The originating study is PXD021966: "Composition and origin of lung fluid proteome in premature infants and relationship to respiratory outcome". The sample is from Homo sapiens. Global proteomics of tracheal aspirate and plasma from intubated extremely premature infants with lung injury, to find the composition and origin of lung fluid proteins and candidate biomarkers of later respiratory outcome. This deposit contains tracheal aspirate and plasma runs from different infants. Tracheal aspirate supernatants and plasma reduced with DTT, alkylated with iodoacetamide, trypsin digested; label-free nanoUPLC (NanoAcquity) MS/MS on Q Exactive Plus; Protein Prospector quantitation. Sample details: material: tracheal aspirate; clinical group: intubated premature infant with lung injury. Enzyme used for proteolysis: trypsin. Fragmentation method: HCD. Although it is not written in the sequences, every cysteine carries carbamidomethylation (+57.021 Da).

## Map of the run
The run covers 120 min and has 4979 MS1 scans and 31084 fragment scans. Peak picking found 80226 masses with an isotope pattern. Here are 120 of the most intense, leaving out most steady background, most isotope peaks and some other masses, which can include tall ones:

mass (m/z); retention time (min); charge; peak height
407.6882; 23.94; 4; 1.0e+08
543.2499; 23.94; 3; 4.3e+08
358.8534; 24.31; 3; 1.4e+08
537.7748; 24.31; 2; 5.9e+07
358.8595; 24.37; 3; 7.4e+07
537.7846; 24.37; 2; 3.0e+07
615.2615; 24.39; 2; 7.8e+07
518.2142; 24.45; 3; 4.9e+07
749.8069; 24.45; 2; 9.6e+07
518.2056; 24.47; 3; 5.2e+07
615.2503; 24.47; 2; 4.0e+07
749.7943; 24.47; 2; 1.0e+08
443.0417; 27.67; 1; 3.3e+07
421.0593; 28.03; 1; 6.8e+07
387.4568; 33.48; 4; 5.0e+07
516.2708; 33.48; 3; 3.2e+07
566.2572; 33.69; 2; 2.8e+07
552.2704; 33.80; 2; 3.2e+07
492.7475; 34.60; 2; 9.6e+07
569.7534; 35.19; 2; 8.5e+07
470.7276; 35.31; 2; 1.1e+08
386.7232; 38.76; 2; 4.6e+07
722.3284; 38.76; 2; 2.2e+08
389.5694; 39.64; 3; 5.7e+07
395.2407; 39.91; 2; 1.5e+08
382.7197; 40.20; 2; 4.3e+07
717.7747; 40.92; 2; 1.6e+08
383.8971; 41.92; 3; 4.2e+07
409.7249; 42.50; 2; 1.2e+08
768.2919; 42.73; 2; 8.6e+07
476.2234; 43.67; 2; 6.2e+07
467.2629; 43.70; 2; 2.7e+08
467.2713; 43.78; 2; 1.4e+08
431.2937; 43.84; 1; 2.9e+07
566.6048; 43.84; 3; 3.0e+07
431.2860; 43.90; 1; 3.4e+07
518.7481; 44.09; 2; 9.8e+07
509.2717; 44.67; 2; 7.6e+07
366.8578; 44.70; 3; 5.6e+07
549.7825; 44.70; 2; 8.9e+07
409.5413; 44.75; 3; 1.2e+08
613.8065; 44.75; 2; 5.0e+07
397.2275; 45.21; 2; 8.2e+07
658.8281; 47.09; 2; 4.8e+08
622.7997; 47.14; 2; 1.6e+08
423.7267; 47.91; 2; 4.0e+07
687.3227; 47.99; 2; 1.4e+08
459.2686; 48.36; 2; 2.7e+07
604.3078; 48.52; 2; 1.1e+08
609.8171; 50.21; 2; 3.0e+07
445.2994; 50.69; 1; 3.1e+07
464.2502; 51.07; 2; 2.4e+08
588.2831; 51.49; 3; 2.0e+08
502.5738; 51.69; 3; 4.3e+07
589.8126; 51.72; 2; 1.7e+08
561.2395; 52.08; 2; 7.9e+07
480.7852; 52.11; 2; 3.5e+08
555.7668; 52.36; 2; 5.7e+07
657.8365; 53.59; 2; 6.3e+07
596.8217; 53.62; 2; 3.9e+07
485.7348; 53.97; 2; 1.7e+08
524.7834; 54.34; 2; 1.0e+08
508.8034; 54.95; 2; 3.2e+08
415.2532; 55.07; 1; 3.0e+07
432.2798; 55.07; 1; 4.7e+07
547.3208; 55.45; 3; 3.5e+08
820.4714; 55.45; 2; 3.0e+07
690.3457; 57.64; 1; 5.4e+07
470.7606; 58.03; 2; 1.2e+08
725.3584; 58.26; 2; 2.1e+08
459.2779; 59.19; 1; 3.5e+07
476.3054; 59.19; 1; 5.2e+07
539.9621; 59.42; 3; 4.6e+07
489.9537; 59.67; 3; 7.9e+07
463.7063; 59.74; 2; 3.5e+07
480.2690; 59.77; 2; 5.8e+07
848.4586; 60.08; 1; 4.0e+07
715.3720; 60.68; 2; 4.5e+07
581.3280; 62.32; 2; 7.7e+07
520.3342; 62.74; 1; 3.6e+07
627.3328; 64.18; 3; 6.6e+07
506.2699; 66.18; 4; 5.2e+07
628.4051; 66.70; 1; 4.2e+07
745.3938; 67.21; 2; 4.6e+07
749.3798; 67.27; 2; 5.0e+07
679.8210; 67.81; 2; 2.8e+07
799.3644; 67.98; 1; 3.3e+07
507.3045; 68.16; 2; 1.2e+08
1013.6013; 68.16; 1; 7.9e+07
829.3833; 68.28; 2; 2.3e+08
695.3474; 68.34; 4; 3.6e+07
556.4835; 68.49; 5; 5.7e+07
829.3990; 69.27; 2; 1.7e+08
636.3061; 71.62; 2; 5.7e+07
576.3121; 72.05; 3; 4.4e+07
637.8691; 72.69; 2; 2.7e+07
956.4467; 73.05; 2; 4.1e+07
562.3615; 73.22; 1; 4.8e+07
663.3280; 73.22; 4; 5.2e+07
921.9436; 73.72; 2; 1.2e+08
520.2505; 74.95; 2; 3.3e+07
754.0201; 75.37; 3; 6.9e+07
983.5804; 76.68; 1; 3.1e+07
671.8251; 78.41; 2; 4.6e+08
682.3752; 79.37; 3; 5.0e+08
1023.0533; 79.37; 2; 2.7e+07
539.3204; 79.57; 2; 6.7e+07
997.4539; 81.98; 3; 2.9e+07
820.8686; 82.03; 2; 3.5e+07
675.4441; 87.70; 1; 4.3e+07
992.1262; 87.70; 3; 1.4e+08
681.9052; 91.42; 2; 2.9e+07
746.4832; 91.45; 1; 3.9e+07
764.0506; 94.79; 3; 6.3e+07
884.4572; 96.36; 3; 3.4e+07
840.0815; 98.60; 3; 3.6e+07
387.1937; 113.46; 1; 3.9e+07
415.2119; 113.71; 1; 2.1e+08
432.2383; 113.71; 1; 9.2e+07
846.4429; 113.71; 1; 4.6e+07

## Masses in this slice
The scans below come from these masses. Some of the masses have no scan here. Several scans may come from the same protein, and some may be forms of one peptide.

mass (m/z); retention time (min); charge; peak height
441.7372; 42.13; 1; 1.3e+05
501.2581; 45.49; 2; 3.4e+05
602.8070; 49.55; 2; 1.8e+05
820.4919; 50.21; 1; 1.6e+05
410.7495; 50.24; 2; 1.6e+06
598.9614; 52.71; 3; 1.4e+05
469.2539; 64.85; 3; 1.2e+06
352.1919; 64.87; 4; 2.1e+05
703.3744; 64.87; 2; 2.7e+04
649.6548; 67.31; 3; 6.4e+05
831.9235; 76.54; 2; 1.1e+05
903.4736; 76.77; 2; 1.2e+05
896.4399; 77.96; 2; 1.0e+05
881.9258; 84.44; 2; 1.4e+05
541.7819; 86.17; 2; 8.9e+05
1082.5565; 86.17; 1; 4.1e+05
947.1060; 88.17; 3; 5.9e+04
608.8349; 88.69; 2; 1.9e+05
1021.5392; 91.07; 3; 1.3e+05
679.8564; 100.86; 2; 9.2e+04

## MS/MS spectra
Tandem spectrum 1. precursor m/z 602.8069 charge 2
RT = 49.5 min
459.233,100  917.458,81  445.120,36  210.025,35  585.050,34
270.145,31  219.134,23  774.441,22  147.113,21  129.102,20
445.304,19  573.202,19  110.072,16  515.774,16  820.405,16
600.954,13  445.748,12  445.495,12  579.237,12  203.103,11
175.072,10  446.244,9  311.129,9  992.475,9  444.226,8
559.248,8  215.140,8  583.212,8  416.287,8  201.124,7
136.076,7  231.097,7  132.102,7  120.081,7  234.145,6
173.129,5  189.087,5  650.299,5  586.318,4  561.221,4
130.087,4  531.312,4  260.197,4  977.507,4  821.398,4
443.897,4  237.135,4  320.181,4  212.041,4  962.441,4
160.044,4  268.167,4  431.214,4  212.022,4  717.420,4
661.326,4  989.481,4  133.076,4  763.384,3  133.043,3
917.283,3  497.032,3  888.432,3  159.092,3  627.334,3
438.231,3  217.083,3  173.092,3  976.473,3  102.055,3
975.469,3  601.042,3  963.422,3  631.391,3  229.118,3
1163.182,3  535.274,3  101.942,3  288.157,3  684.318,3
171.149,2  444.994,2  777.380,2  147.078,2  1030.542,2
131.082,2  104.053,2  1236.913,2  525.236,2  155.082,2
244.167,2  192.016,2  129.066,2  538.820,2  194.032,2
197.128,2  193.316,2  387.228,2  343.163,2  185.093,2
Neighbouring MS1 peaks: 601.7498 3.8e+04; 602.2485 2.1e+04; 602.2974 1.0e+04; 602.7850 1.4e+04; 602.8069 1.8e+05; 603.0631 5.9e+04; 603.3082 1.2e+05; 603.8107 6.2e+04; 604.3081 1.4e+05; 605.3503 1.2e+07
Match: SSLPGLDTAESK
Estimated probability: 0.99
Source protein: UPF0764 protein C16orf89 (C16orf89, Q6UX73)
Fragment ions: 102.06 = imm(E) | 129.10 = y1-H2O | 130.09 = y1-NH3 | 147.08 = a2 | 147.11 = y1 | 175.07 = b2 | 234.15 = y2 | 268.17 = internal-LPG | 270.15 = b3-H2O | 288.16 = b3 | 459.23 = y9^2 | 515.77 = y10^2 | 535.27 = y5 | 650.30 = y6 | 763.38 = y7 | 820.41 = y8 | 917.46 = y9 | 1030.54 = y10

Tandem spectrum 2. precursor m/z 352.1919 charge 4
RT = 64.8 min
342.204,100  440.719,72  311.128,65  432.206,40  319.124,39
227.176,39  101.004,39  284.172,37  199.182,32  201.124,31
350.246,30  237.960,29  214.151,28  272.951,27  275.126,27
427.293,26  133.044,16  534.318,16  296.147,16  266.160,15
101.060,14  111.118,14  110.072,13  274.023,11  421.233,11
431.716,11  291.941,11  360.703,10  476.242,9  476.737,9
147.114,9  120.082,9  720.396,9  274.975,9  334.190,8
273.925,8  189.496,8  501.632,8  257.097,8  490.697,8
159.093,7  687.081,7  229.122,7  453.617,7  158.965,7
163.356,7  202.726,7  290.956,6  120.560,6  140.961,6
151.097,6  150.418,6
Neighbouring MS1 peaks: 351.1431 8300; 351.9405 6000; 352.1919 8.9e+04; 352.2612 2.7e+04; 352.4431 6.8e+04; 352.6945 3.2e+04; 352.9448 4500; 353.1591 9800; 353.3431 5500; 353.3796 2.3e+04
Match: LLDIACWIHHK
Estimated probability: 0.99
Source protein: Cathepsin D (CTSD, P07339)
Fragment ions: 110.07 = imm(H) | 133.04 = imm(C(cam)) | 147.11 = y1 | 159.09 = imm(W) | 199.18 = a2 | 227.18 = b2 | 275.13 = internal-HH | 284.17 = y2 | 342.20 = b3 | 360.70 = y5^2 | 421.23 = y3 | 432.21 = y6-NH3^2 | 440.72 = y6^2 | 476.24 = y7^2 | 534.32 = y4 | 720.40 = y5

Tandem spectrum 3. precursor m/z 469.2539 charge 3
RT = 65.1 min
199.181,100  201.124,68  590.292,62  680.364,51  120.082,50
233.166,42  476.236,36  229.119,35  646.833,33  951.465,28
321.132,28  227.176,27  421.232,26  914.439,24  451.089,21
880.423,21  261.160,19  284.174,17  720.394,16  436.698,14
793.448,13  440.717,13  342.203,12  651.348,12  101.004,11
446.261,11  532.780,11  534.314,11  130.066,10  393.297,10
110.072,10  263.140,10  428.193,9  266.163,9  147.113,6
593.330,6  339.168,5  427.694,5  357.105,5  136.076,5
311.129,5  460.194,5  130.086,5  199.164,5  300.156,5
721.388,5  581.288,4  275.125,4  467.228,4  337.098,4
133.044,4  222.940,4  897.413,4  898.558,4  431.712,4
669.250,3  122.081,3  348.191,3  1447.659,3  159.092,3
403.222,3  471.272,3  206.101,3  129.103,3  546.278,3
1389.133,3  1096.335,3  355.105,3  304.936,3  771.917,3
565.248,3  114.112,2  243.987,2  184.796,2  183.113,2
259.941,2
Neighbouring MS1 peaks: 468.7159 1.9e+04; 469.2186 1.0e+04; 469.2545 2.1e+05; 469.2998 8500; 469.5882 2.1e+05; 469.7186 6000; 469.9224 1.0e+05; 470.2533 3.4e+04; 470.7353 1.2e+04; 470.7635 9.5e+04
Same neutral mass as scan 2, in a different charge state and at about the same time. Shared peaks include scan 2's b3, y1, y2, y3, y4, y5, y6^2 and y7^2.
Match: LLDIACWIHHK
Estimated probability: 0.99
Source protein: Cathepsin D (CTSD, P07339)
Fragment ions: 110.07 = imm(H) | 129.10 = y1-H2O | 130.09 = y1-NH3 | 133.04 = imm(C(cam)) | 147.11 = y1 | 159.09 = imm(W) | 199.18 = a2 | 201.12 = internal-LD-CO | 227.18 = b2 | 229.12 = internal-LD | 266.16 = y2-H2O | 275.13 = internal-HH | 284.17 = y2 | 300.16 = internal-DIA | 342.20 = b3 | 403.22 = y3-H2O | 421.23 = y3 | 440.72 = y6^2 | 476.24 = y7^2 | 532.78 = y8^2 | 534.31 = y4 | 581.29 = y9-H2O^2 | 590.29 = y9^2 | 646.83 = y10^2 | 720.39 = y5 | 880.42 = y6 | 951.47 = y7

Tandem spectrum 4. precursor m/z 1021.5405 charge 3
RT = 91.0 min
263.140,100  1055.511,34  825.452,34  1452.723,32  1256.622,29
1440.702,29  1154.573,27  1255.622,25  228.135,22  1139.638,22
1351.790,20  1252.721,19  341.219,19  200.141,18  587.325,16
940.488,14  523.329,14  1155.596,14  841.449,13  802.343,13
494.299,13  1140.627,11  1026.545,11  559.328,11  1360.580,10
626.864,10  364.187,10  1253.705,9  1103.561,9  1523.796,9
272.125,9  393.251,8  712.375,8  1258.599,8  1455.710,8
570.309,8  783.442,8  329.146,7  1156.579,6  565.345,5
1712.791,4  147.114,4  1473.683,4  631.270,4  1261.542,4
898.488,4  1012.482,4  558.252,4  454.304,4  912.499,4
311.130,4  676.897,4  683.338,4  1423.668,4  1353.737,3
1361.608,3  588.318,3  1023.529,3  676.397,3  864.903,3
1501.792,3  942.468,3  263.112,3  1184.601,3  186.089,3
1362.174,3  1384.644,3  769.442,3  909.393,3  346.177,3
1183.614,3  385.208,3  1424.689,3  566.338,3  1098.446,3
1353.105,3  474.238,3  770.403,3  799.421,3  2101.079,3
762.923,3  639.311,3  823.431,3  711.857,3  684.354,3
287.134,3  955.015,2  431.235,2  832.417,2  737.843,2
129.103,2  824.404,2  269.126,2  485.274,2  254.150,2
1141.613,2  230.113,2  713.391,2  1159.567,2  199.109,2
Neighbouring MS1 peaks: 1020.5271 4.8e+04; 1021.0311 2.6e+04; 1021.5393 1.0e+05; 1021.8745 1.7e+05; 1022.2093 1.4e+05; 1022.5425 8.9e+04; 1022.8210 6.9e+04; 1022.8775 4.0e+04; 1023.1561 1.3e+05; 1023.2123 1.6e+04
Match: NIILEEGKEILVGDVGQTVDDPYATFVK
Estimated probability: 0.99
Source protein: Cofilin-1 (CFL1, P23528)
Fragment ions: 129.10 = y1-H2O | 147.11 = y1 | 186.09 = internal-GQ | 200.14 = a2 | 228.14 = b2 | 230.11 = internal-QT | 269.13 = internal-GQT-H2O | 272.13 = internal-VGD | 287.13 = internal-GQT | 329.15 = internal-GDVG | 341.22 = b3 | 385.21 = internal-LVGD | 393.25 = y3 | 454.30 = b4 | 494.30 = y4 | 565.35 = y5 | 626.86 = b11^2 | 676.40 = b12^2 | 676.90 = b12^2 M+1 | 683.34 = y12-H2O^2 | 711.86 = y13-H2O^2 | 770.40 = y14^2 | 825.45 = y7 | 940.49 = y8 | 955.02 = b18^2 | 1026.55 = b9 | 1055.51 = y9 | 1139.64 = b10 | 1154.57 = y10 | 1252.72 = b11 | 1255.62 = y11 | 1256.62 = y11 M+1 | 1351.79 = b12 | 1423.67 = y13-NH3 | 1440.70 = y13

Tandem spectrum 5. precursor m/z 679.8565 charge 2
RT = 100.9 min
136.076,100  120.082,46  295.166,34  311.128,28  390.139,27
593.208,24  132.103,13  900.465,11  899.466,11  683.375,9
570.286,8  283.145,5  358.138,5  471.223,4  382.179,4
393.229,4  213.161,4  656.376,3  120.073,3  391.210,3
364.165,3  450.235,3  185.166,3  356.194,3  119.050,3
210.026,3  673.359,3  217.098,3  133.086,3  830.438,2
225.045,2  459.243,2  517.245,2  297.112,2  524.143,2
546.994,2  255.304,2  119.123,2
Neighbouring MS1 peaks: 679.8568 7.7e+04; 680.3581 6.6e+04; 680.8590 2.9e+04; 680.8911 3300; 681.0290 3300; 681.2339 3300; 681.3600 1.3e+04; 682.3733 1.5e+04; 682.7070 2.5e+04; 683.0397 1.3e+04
Match: LVDQNIFSFYL
Estimated probability: 0.99
Source protein: Cathepsin D (CTSD, P07339)
Fragment ions: 120.08 = imm(F) | 132.10 = y1 | 136.08 = imm(Y) | 185.17 = a2 | 213.16 = b2 | 295.17 = y2 | 356.19 = internal-QNI | 358.14 = internal-DQN | 364.17 = internal-FSF-H2O | 382.18 = internal-FSF | 471.22 = internal-DQNI | 570.29 = b5 | 683.38 = b6 | 830.44 = b7 | 899.47 = b8-H2O | 900.47 = b8-H2O M+1

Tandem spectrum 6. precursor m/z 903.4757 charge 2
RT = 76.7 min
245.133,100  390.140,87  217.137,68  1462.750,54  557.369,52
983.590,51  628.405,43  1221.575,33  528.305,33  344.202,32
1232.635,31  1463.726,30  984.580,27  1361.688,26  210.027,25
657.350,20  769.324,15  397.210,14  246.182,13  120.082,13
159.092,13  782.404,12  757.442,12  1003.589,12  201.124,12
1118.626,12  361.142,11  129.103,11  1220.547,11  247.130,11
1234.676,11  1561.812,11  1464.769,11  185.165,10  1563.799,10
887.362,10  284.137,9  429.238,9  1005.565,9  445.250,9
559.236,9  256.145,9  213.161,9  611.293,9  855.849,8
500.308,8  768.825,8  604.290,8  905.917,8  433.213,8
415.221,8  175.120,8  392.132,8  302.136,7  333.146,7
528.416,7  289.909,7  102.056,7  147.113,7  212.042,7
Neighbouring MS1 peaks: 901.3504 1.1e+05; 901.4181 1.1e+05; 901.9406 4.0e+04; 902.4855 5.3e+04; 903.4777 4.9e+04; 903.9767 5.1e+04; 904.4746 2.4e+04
Match: MLVTEDNVFEAPTIVK
Estimated probability: 0.99
Source protein: CD166 antigen (ALCAM, Q13740)
Fragment ions: 102.06 = imm(E) | 120.08 = imm(F) | 129.10 = y1-H2O | 147.11 = y1 | 185.17 = internal-LV-CO | 201.12 = internal-VT | 213.16 = internal-LV | 217.14 = a2 | 245.13 = b2 | 246.18 = y2 | 344.20 = b3 | 445.25 = b4 | 557.37 = y5 | 628.41 = y6 | 757.44 = y7 | 1003.59 = y9 | 1462.75 = y13 | 1561.81 = y14

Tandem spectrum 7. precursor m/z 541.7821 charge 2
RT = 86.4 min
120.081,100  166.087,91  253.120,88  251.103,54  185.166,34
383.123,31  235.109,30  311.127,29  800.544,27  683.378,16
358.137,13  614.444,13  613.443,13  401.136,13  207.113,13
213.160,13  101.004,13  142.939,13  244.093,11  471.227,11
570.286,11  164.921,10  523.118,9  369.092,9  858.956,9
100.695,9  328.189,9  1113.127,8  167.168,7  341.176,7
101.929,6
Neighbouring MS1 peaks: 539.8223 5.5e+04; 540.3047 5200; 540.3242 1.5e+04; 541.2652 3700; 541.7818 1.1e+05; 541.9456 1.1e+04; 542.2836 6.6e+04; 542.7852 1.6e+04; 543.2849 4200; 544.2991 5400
Compared with scan 5, the neutral mass is about 276.15 Da lighter. Shared peaks include that scan's b2, b5 and b6.
Match: LVDQNIFSF
Estimated probability: 0.99
Source protein: Cathepsin D (CTSD, P07339)
Fragment ions: 120.08 = imm(F) | 166.09 = y1 | 185.17 = a2 | 213.16 = b2 | 235.11 = y2-H2O | 244.09 = internal-DQ | 253.12 = y2 | 328.19 = b3 | 358.14 = internal-DQN | 570.29 = b5 | 683.38 = b6

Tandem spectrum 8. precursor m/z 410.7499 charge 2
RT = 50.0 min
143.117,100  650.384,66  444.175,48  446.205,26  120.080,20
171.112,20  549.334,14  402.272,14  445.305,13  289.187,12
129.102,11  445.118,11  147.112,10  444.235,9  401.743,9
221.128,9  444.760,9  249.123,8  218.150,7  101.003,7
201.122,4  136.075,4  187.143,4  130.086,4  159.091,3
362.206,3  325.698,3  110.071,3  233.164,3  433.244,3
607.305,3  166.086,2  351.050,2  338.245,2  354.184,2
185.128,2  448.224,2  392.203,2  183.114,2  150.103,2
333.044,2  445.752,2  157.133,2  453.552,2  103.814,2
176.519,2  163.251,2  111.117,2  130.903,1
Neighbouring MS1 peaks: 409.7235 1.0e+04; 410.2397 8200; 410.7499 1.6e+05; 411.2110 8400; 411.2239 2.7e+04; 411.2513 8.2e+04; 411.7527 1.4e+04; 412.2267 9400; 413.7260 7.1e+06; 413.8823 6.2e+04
Match: GITFIAAK
Estimated probability: 0.99
Source protein: Cathepsin D (CTSD, P07339)
Fragment ions: 120.08 = imm(F) | 129.10 = y1-H2O | 130.09 = y1-NH3 | 143.12 = a2 | 147.11 = y1 | 157.13 = internal-IA-CO | 171.11 = b2 | 185.13 = internal-IA | 201.12 = y2-NH3 | 218.15 = y2 | 221.13 = internal-TF-CO | 249.12 = internal-TF | 289.19 = y3 | 325.70 = y6^2 | 362.21 = internal-ITF | 401.74 = precursor-H2O^2 | 402.27 = y4 | 433.24 = internal-TFIA | 549.33 = y5 | 650.38 = y6

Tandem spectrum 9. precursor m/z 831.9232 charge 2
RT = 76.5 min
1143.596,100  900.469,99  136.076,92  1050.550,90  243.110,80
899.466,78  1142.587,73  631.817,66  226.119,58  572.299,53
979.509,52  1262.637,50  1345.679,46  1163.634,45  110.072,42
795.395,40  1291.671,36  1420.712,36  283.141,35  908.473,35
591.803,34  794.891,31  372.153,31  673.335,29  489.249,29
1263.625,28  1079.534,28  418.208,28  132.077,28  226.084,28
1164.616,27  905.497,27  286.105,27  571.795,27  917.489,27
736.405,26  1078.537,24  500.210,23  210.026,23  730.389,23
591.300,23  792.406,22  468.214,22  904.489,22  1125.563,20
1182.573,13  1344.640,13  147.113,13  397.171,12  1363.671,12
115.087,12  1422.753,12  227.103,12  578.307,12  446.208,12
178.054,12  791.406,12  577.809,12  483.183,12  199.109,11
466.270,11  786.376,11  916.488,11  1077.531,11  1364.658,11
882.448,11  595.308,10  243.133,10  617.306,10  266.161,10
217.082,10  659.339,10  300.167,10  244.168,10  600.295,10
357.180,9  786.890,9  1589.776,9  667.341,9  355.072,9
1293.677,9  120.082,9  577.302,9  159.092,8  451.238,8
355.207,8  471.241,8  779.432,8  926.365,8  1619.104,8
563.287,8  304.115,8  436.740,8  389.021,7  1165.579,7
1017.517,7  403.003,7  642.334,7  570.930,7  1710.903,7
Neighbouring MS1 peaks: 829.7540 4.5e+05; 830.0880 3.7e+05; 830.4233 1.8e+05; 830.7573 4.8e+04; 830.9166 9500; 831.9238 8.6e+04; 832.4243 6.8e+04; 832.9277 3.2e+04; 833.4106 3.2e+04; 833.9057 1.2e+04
Match: NQEQLAAELAEFTAK
Estimated probability: 0.99
Source protein: Radixin (RDX, P35241)
Fragment ions: 120.08 = imm(F) | 147.11 = y1 | 226.08 = b2-NH3 | 243.11 = b2 | 372.15 = b3 | 466.27 = y4 | 483.18 = b4-NH3 | 500.21 = b4 | 577.30 = y5-H2O | 595.31 = y5 | 779.43 = y7 | 908.47 = y8 | 979.51 = y9 | 1050.55 = y10 | 1163.63 = y11 | 1291.67 = y12 | 1344.64 = b12 | 1420.71 = y13

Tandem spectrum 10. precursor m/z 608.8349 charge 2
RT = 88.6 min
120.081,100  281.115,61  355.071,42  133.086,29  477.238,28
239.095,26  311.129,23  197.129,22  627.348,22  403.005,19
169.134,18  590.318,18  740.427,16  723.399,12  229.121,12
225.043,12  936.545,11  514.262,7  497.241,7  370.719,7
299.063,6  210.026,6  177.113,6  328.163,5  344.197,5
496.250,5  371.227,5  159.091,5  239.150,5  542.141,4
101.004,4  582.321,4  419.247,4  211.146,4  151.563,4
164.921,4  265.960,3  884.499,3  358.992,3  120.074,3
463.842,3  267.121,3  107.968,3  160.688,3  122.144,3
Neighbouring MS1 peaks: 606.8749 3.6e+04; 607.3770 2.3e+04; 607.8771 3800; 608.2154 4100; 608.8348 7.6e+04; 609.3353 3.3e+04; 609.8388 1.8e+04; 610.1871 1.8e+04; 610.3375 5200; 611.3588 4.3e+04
Match: ISVNNVLPVFD
Estimated probability: 0.50
Other possibilities: something else [0.50]
Source protein: Cathepsin D (CTSD, P07339), if the peptide is right
Fragment ions: 120.08 = imm(F) | 169.13 = internal-PV-CO | 197.13 = internal-PV | 211.15 = internal-LP | 281.12 = y2 | 328.16 = internal-VNN | 344.20 = internal-PVF | 477.24 = y4 | 590.32 = y5 | 627.35 = b6 | 723.40 = b7-NH3 | 740.43 = b7 | 936.55 = b9

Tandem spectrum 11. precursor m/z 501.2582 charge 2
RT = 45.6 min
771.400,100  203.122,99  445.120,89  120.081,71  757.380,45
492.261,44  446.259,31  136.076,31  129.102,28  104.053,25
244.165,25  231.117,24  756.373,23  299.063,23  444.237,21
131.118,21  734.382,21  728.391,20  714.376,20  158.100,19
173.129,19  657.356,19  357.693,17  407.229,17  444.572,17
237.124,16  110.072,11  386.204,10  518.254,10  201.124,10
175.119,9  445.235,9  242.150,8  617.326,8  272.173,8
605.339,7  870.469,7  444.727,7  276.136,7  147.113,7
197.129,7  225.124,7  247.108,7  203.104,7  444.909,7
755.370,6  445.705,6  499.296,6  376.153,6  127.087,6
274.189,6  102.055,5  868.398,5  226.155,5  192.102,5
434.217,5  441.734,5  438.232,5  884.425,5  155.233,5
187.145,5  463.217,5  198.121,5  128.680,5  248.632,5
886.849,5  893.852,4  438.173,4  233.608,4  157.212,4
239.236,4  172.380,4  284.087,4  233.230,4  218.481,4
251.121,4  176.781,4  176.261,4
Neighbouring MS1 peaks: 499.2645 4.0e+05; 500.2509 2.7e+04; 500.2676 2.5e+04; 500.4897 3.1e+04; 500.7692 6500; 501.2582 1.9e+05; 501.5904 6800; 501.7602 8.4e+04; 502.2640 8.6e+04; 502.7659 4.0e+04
Match: MVGPVDEVR
Estimated probability: 0.99
Source protein: Cathepsin D (CTSD, P07339)
Fragment ions: 102.06 = imm(E) | 104.05 = imm(M) | 175.12 = y1 | 203.12 = a2 | 231.12 = b2 | 251.12 = y4-NH3^2 | 274.19 = y2 | 357.69 = y6^2 | 386.20 = y7^2 | 518.25 = y4 | 617.33 = y5 | 714.38 = y6 | 771.40 = y7 | 870.47 = y8

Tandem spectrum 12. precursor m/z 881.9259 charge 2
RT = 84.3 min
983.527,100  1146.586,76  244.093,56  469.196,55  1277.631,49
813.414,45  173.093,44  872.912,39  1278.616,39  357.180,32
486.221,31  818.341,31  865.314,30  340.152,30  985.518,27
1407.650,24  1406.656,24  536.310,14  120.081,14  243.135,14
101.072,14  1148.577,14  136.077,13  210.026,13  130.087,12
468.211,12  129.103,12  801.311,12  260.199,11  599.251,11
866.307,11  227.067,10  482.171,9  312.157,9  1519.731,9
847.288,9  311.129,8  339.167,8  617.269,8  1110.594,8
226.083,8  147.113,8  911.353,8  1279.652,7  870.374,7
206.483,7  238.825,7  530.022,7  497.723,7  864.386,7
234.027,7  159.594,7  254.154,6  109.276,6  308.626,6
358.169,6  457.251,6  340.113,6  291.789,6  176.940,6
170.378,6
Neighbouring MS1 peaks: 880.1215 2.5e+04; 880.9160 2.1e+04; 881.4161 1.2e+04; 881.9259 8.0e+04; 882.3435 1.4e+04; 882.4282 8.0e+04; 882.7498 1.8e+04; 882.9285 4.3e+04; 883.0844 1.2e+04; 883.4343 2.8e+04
Match: QDLEMYGINYFEIK
Estimated probability: 0.99
Source protein: Ezrin (EZR, P15311)
Fragment ions: 101.07 = a1 | 120.08 = imm(F) | 129.10 = y1-H2O | 130.09 = y1-NH3 | 136.08 = imm(Y) | 147.11 = y1 | 226.08 = b2-H2O | 227.07 = b2-NH3 | 243.14 = internal-LE | 244.09 = b2 | 260.20 = y2 | 339.17 = b3-H2O | 340.15 = b3-NH3 | 357.18 = b3 | 468.21 = b4-H2O | 469.20 = b4-NH3 | 486.22 = b4 | 536.31 = y4 | 599.25 = b5-H2O | 617.27 = b5 | 813.41 = y6 | 872.91 = precursor-H2O^2 | 983.53 = y8 | 1146.59 = y9 | 1277.63 = y10 | 1406.66 = y11 | 1407.65 = y11 M+1 | 1519.73 = y12

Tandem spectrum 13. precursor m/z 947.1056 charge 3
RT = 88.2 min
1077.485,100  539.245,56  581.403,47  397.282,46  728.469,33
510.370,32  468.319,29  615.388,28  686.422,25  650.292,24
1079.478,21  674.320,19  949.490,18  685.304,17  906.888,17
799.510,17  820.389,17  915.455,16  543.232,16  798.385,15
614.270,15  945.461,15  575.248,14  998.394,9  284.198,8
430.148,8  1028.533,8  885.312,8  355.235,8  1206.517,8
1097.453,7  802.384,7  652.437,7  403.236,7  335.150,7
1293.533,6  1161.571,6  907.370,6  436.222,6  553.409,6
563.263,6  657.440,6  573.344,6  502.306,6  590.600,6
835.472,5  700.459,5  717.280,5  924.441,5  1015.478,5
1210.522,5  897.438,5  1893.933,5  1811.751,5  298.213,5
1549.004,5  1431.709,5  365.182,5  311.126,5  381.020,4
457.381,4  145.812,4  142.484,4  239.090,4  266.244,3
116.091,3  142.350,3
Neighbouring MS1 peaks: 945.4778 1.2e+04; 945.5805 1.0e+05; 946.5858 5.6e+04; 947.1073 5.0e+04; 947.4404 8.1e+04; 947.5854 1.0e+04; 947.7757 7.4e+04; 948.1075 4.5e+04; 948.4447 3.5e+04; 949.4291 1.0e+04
Match: SDVCLVQLLGTGTDSSEPCGLSDLCR
Estimated probability: 0.90
Source protein: UPF0764 protein C16orf89 (C16orf89, Q6UX73)
Fragment ions: 284.20 = internal-LLG | 335.15 = y2 | 355.24 = internal-QLL | 539.25 = y9^2 | 563.26 = y4 | 575.25 = b5 | 650.29 = y5 | 674.32 = b6 | 802.38 = b7 | 820.39 = y7 | 897.44 = b8-H2O | 915.46 = b8 | 1028.53 = b9 | 1077.49 = y9 | 1206.52 = y10 | 1293.53 = y11 | 1811.75 = y17

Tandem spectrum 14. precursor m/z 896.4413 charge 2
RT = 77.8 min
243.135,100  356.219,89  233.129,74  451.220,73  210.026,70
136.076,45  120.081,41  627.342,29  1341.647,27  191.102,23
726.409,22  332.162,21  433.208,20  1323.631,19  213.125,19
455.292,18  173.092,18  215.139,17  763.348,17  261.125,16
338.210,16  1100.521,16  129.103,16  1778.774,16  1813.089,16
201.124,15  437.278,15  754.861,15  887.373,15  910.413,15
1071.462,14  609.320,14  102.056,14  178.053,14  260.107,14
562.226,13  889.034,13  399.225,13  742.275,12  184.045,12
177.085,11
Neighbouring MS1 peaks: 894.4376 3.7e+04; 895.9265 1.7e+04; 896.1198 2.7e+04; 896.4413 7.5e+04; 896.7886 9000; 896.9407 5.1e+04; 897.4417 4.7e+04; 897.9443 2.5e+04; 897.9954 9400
Match: EILVGDVGQTVDDPYAT
Estimated probability: 0.90
Source protein: Cofilin-1 (CFL1, P23528)
Fragment ions: 102.06 = a1 | 136.08 = imm(Y) | 173.09 = y2-H2O | 191.10 = y2 | 201.12 = internal-TV | 215.14 = a2 | 233.13 = internal-PY-CO | 243.14 = b2 | 261.13 = internal-PY | 332.16 = internal-PYA | 338.21 = b3-H2O | 356.22 = b3 | 433.21 = y4-H2O | 437.28 = b4-H2O | 451.22 = y4 | 455.29 = b4 | 609.32 = b6-H2O | 627.34 = b6 | 726.41 = b7 | 1323.63 = b13-H2O | 1341.65 = b13

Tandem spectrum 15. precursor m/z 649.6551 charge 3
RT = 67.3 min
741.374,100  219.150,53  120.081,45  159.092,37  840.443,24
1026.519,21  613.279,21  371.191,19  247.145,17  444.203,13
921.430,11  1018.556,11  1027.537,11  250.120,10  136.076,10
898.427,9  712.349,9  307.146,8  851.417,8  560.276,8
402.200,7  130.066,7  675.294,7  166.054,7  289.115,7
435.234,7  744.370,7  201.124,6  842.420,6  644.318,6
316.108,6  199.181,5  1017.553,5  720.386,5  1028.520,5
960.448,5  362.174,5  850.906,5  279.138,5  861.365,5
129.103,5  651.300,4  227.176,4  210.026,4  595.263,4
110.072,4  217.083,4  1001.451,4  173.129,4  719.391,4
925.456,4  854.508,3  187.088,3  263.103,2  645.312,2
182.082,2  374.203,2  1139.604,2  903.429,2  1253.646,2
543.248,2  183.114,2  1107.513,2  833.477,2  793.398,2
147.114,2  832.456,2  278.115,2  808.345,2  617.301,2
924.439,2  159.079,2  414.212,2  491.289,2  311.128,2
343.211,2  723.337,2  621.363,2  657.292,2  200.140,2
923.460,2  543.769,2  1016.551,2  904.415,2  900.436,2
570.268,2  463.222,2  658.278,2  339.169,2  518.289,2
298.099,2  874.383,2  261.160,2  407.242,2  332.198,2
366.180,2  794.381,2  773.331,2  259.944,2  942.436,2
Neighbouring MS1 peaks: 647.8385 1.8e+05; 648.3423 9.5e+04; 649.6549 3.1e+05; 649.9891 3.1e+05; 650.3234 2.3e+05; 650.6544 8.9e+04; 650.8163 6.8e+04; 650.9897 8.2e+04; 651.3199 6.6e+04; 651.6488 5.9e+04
Match: VFDTGSSNLWVPSIHCK
Estimated probability: 0.99
Source protein: Cathepsin D (CTSD, P07339)
Fragment ions: 110.07 = imm(H) | 120.08 = imm(F) | 129.10 = y1-H2O | 147.11 = y1 | 159.09 = imm(W) | 173.13 = internal-SI-CO | 183.11 = internal-SI-H2O | 201.12 = internal-SI | 217.08 = internal-DT | 219.15 = a2 | 247.15 = b2 | 263.10 = internal-FD | 289.12 = internal-SSN | 298.10 = internal-HC | 307.15 = y2 | 362.17 = b3 | 371.19 = y6^2 | 402.20 = internal-SSNL | 414.21 = internal-NLW | 435.23 = internal-PSIH | 444.20 = y3 | 463.22 = b4 | 595.26 = internal-PSIHC | 644.32 = y5 | 741.37 = y6 | 793.40 = y14^2 | 808.35 = b8 | 840.44 = y7 | 850.91 = y15^2 | 903.43 = b9-H2O | 904.42 = b9-NH3 | 921.43 = b9 | 924.44 = y16^2 | 1026.52 = y8 | 1107.51 = b10 | 1139.60 = y9 | 1253.65 = y10

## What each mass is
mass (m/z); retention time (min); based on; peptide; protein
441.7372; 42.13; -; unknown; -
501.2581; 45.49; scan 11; MVGPVDEVR; CTSD
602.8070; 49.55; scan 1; SSLPGLDTAESK; C16orf89
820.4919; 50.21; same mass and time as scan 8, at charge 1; GITFIAAK; CTSD
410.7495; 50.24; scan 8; GITFIAAK; CTSD
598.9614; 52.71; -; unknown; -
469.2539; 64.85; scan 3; LLDIACWIHHK; CTSD
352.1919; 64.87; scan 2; LLDIACWIHHK; CTSD
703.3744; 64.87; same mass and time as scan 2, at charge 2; LLDIACWIHHK; CTSD
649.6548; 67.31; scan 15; VFDTGSSNLWVPSIHCK; CTSD
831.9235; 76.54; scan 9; NQEQLAAELAEFTAK; RDX
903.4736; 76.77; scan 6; MLVTEDNVFEAPTIVK; ALCAM
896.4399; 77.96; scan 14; EILVGDVGQTVDDPYAT; CFL1
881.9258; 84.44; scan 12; QDLEMYGINYFEIK; EZR
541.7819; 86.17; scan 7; LVDQNIFSF; CTSD
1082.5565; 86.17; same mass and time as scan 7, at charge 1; LVDQNIFSF; CTSD
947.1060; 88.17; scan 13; SDVCLVQLLGTGTDSSEPCGLSDLCR; C16orf89
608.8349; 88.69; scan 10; ISVNNVLPVFD (only a guess); CTSD, if the peptide is right
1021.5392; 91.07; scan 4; NIILEEGKEILVGDVGQTVDDPYATFVK; CFL1
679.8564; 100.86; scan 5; LVDQNIFSFYL; CTSD

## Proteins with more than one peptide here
- Scans 1 and 13: 2 peptides of UPF0764 protein C16orf89 (C16orf89, Q6UX73). These scans cover residues 21-32 and 159-184 of its 402 residues.
- Scans 2, 3, 5, 7, 8, 11 and 15: 6 peptides of Cathepsin D (CTSD, P07339). These scans cover residues 95-122, 187-194, 223-233 and 301-309 of its 412 residues. Scan 10 may belong here too.
- Scans 4 and 14: 2 peptides of Cofilin-1 (CFL1, P23528). These scans cover residues 46-73 of its 166 residues.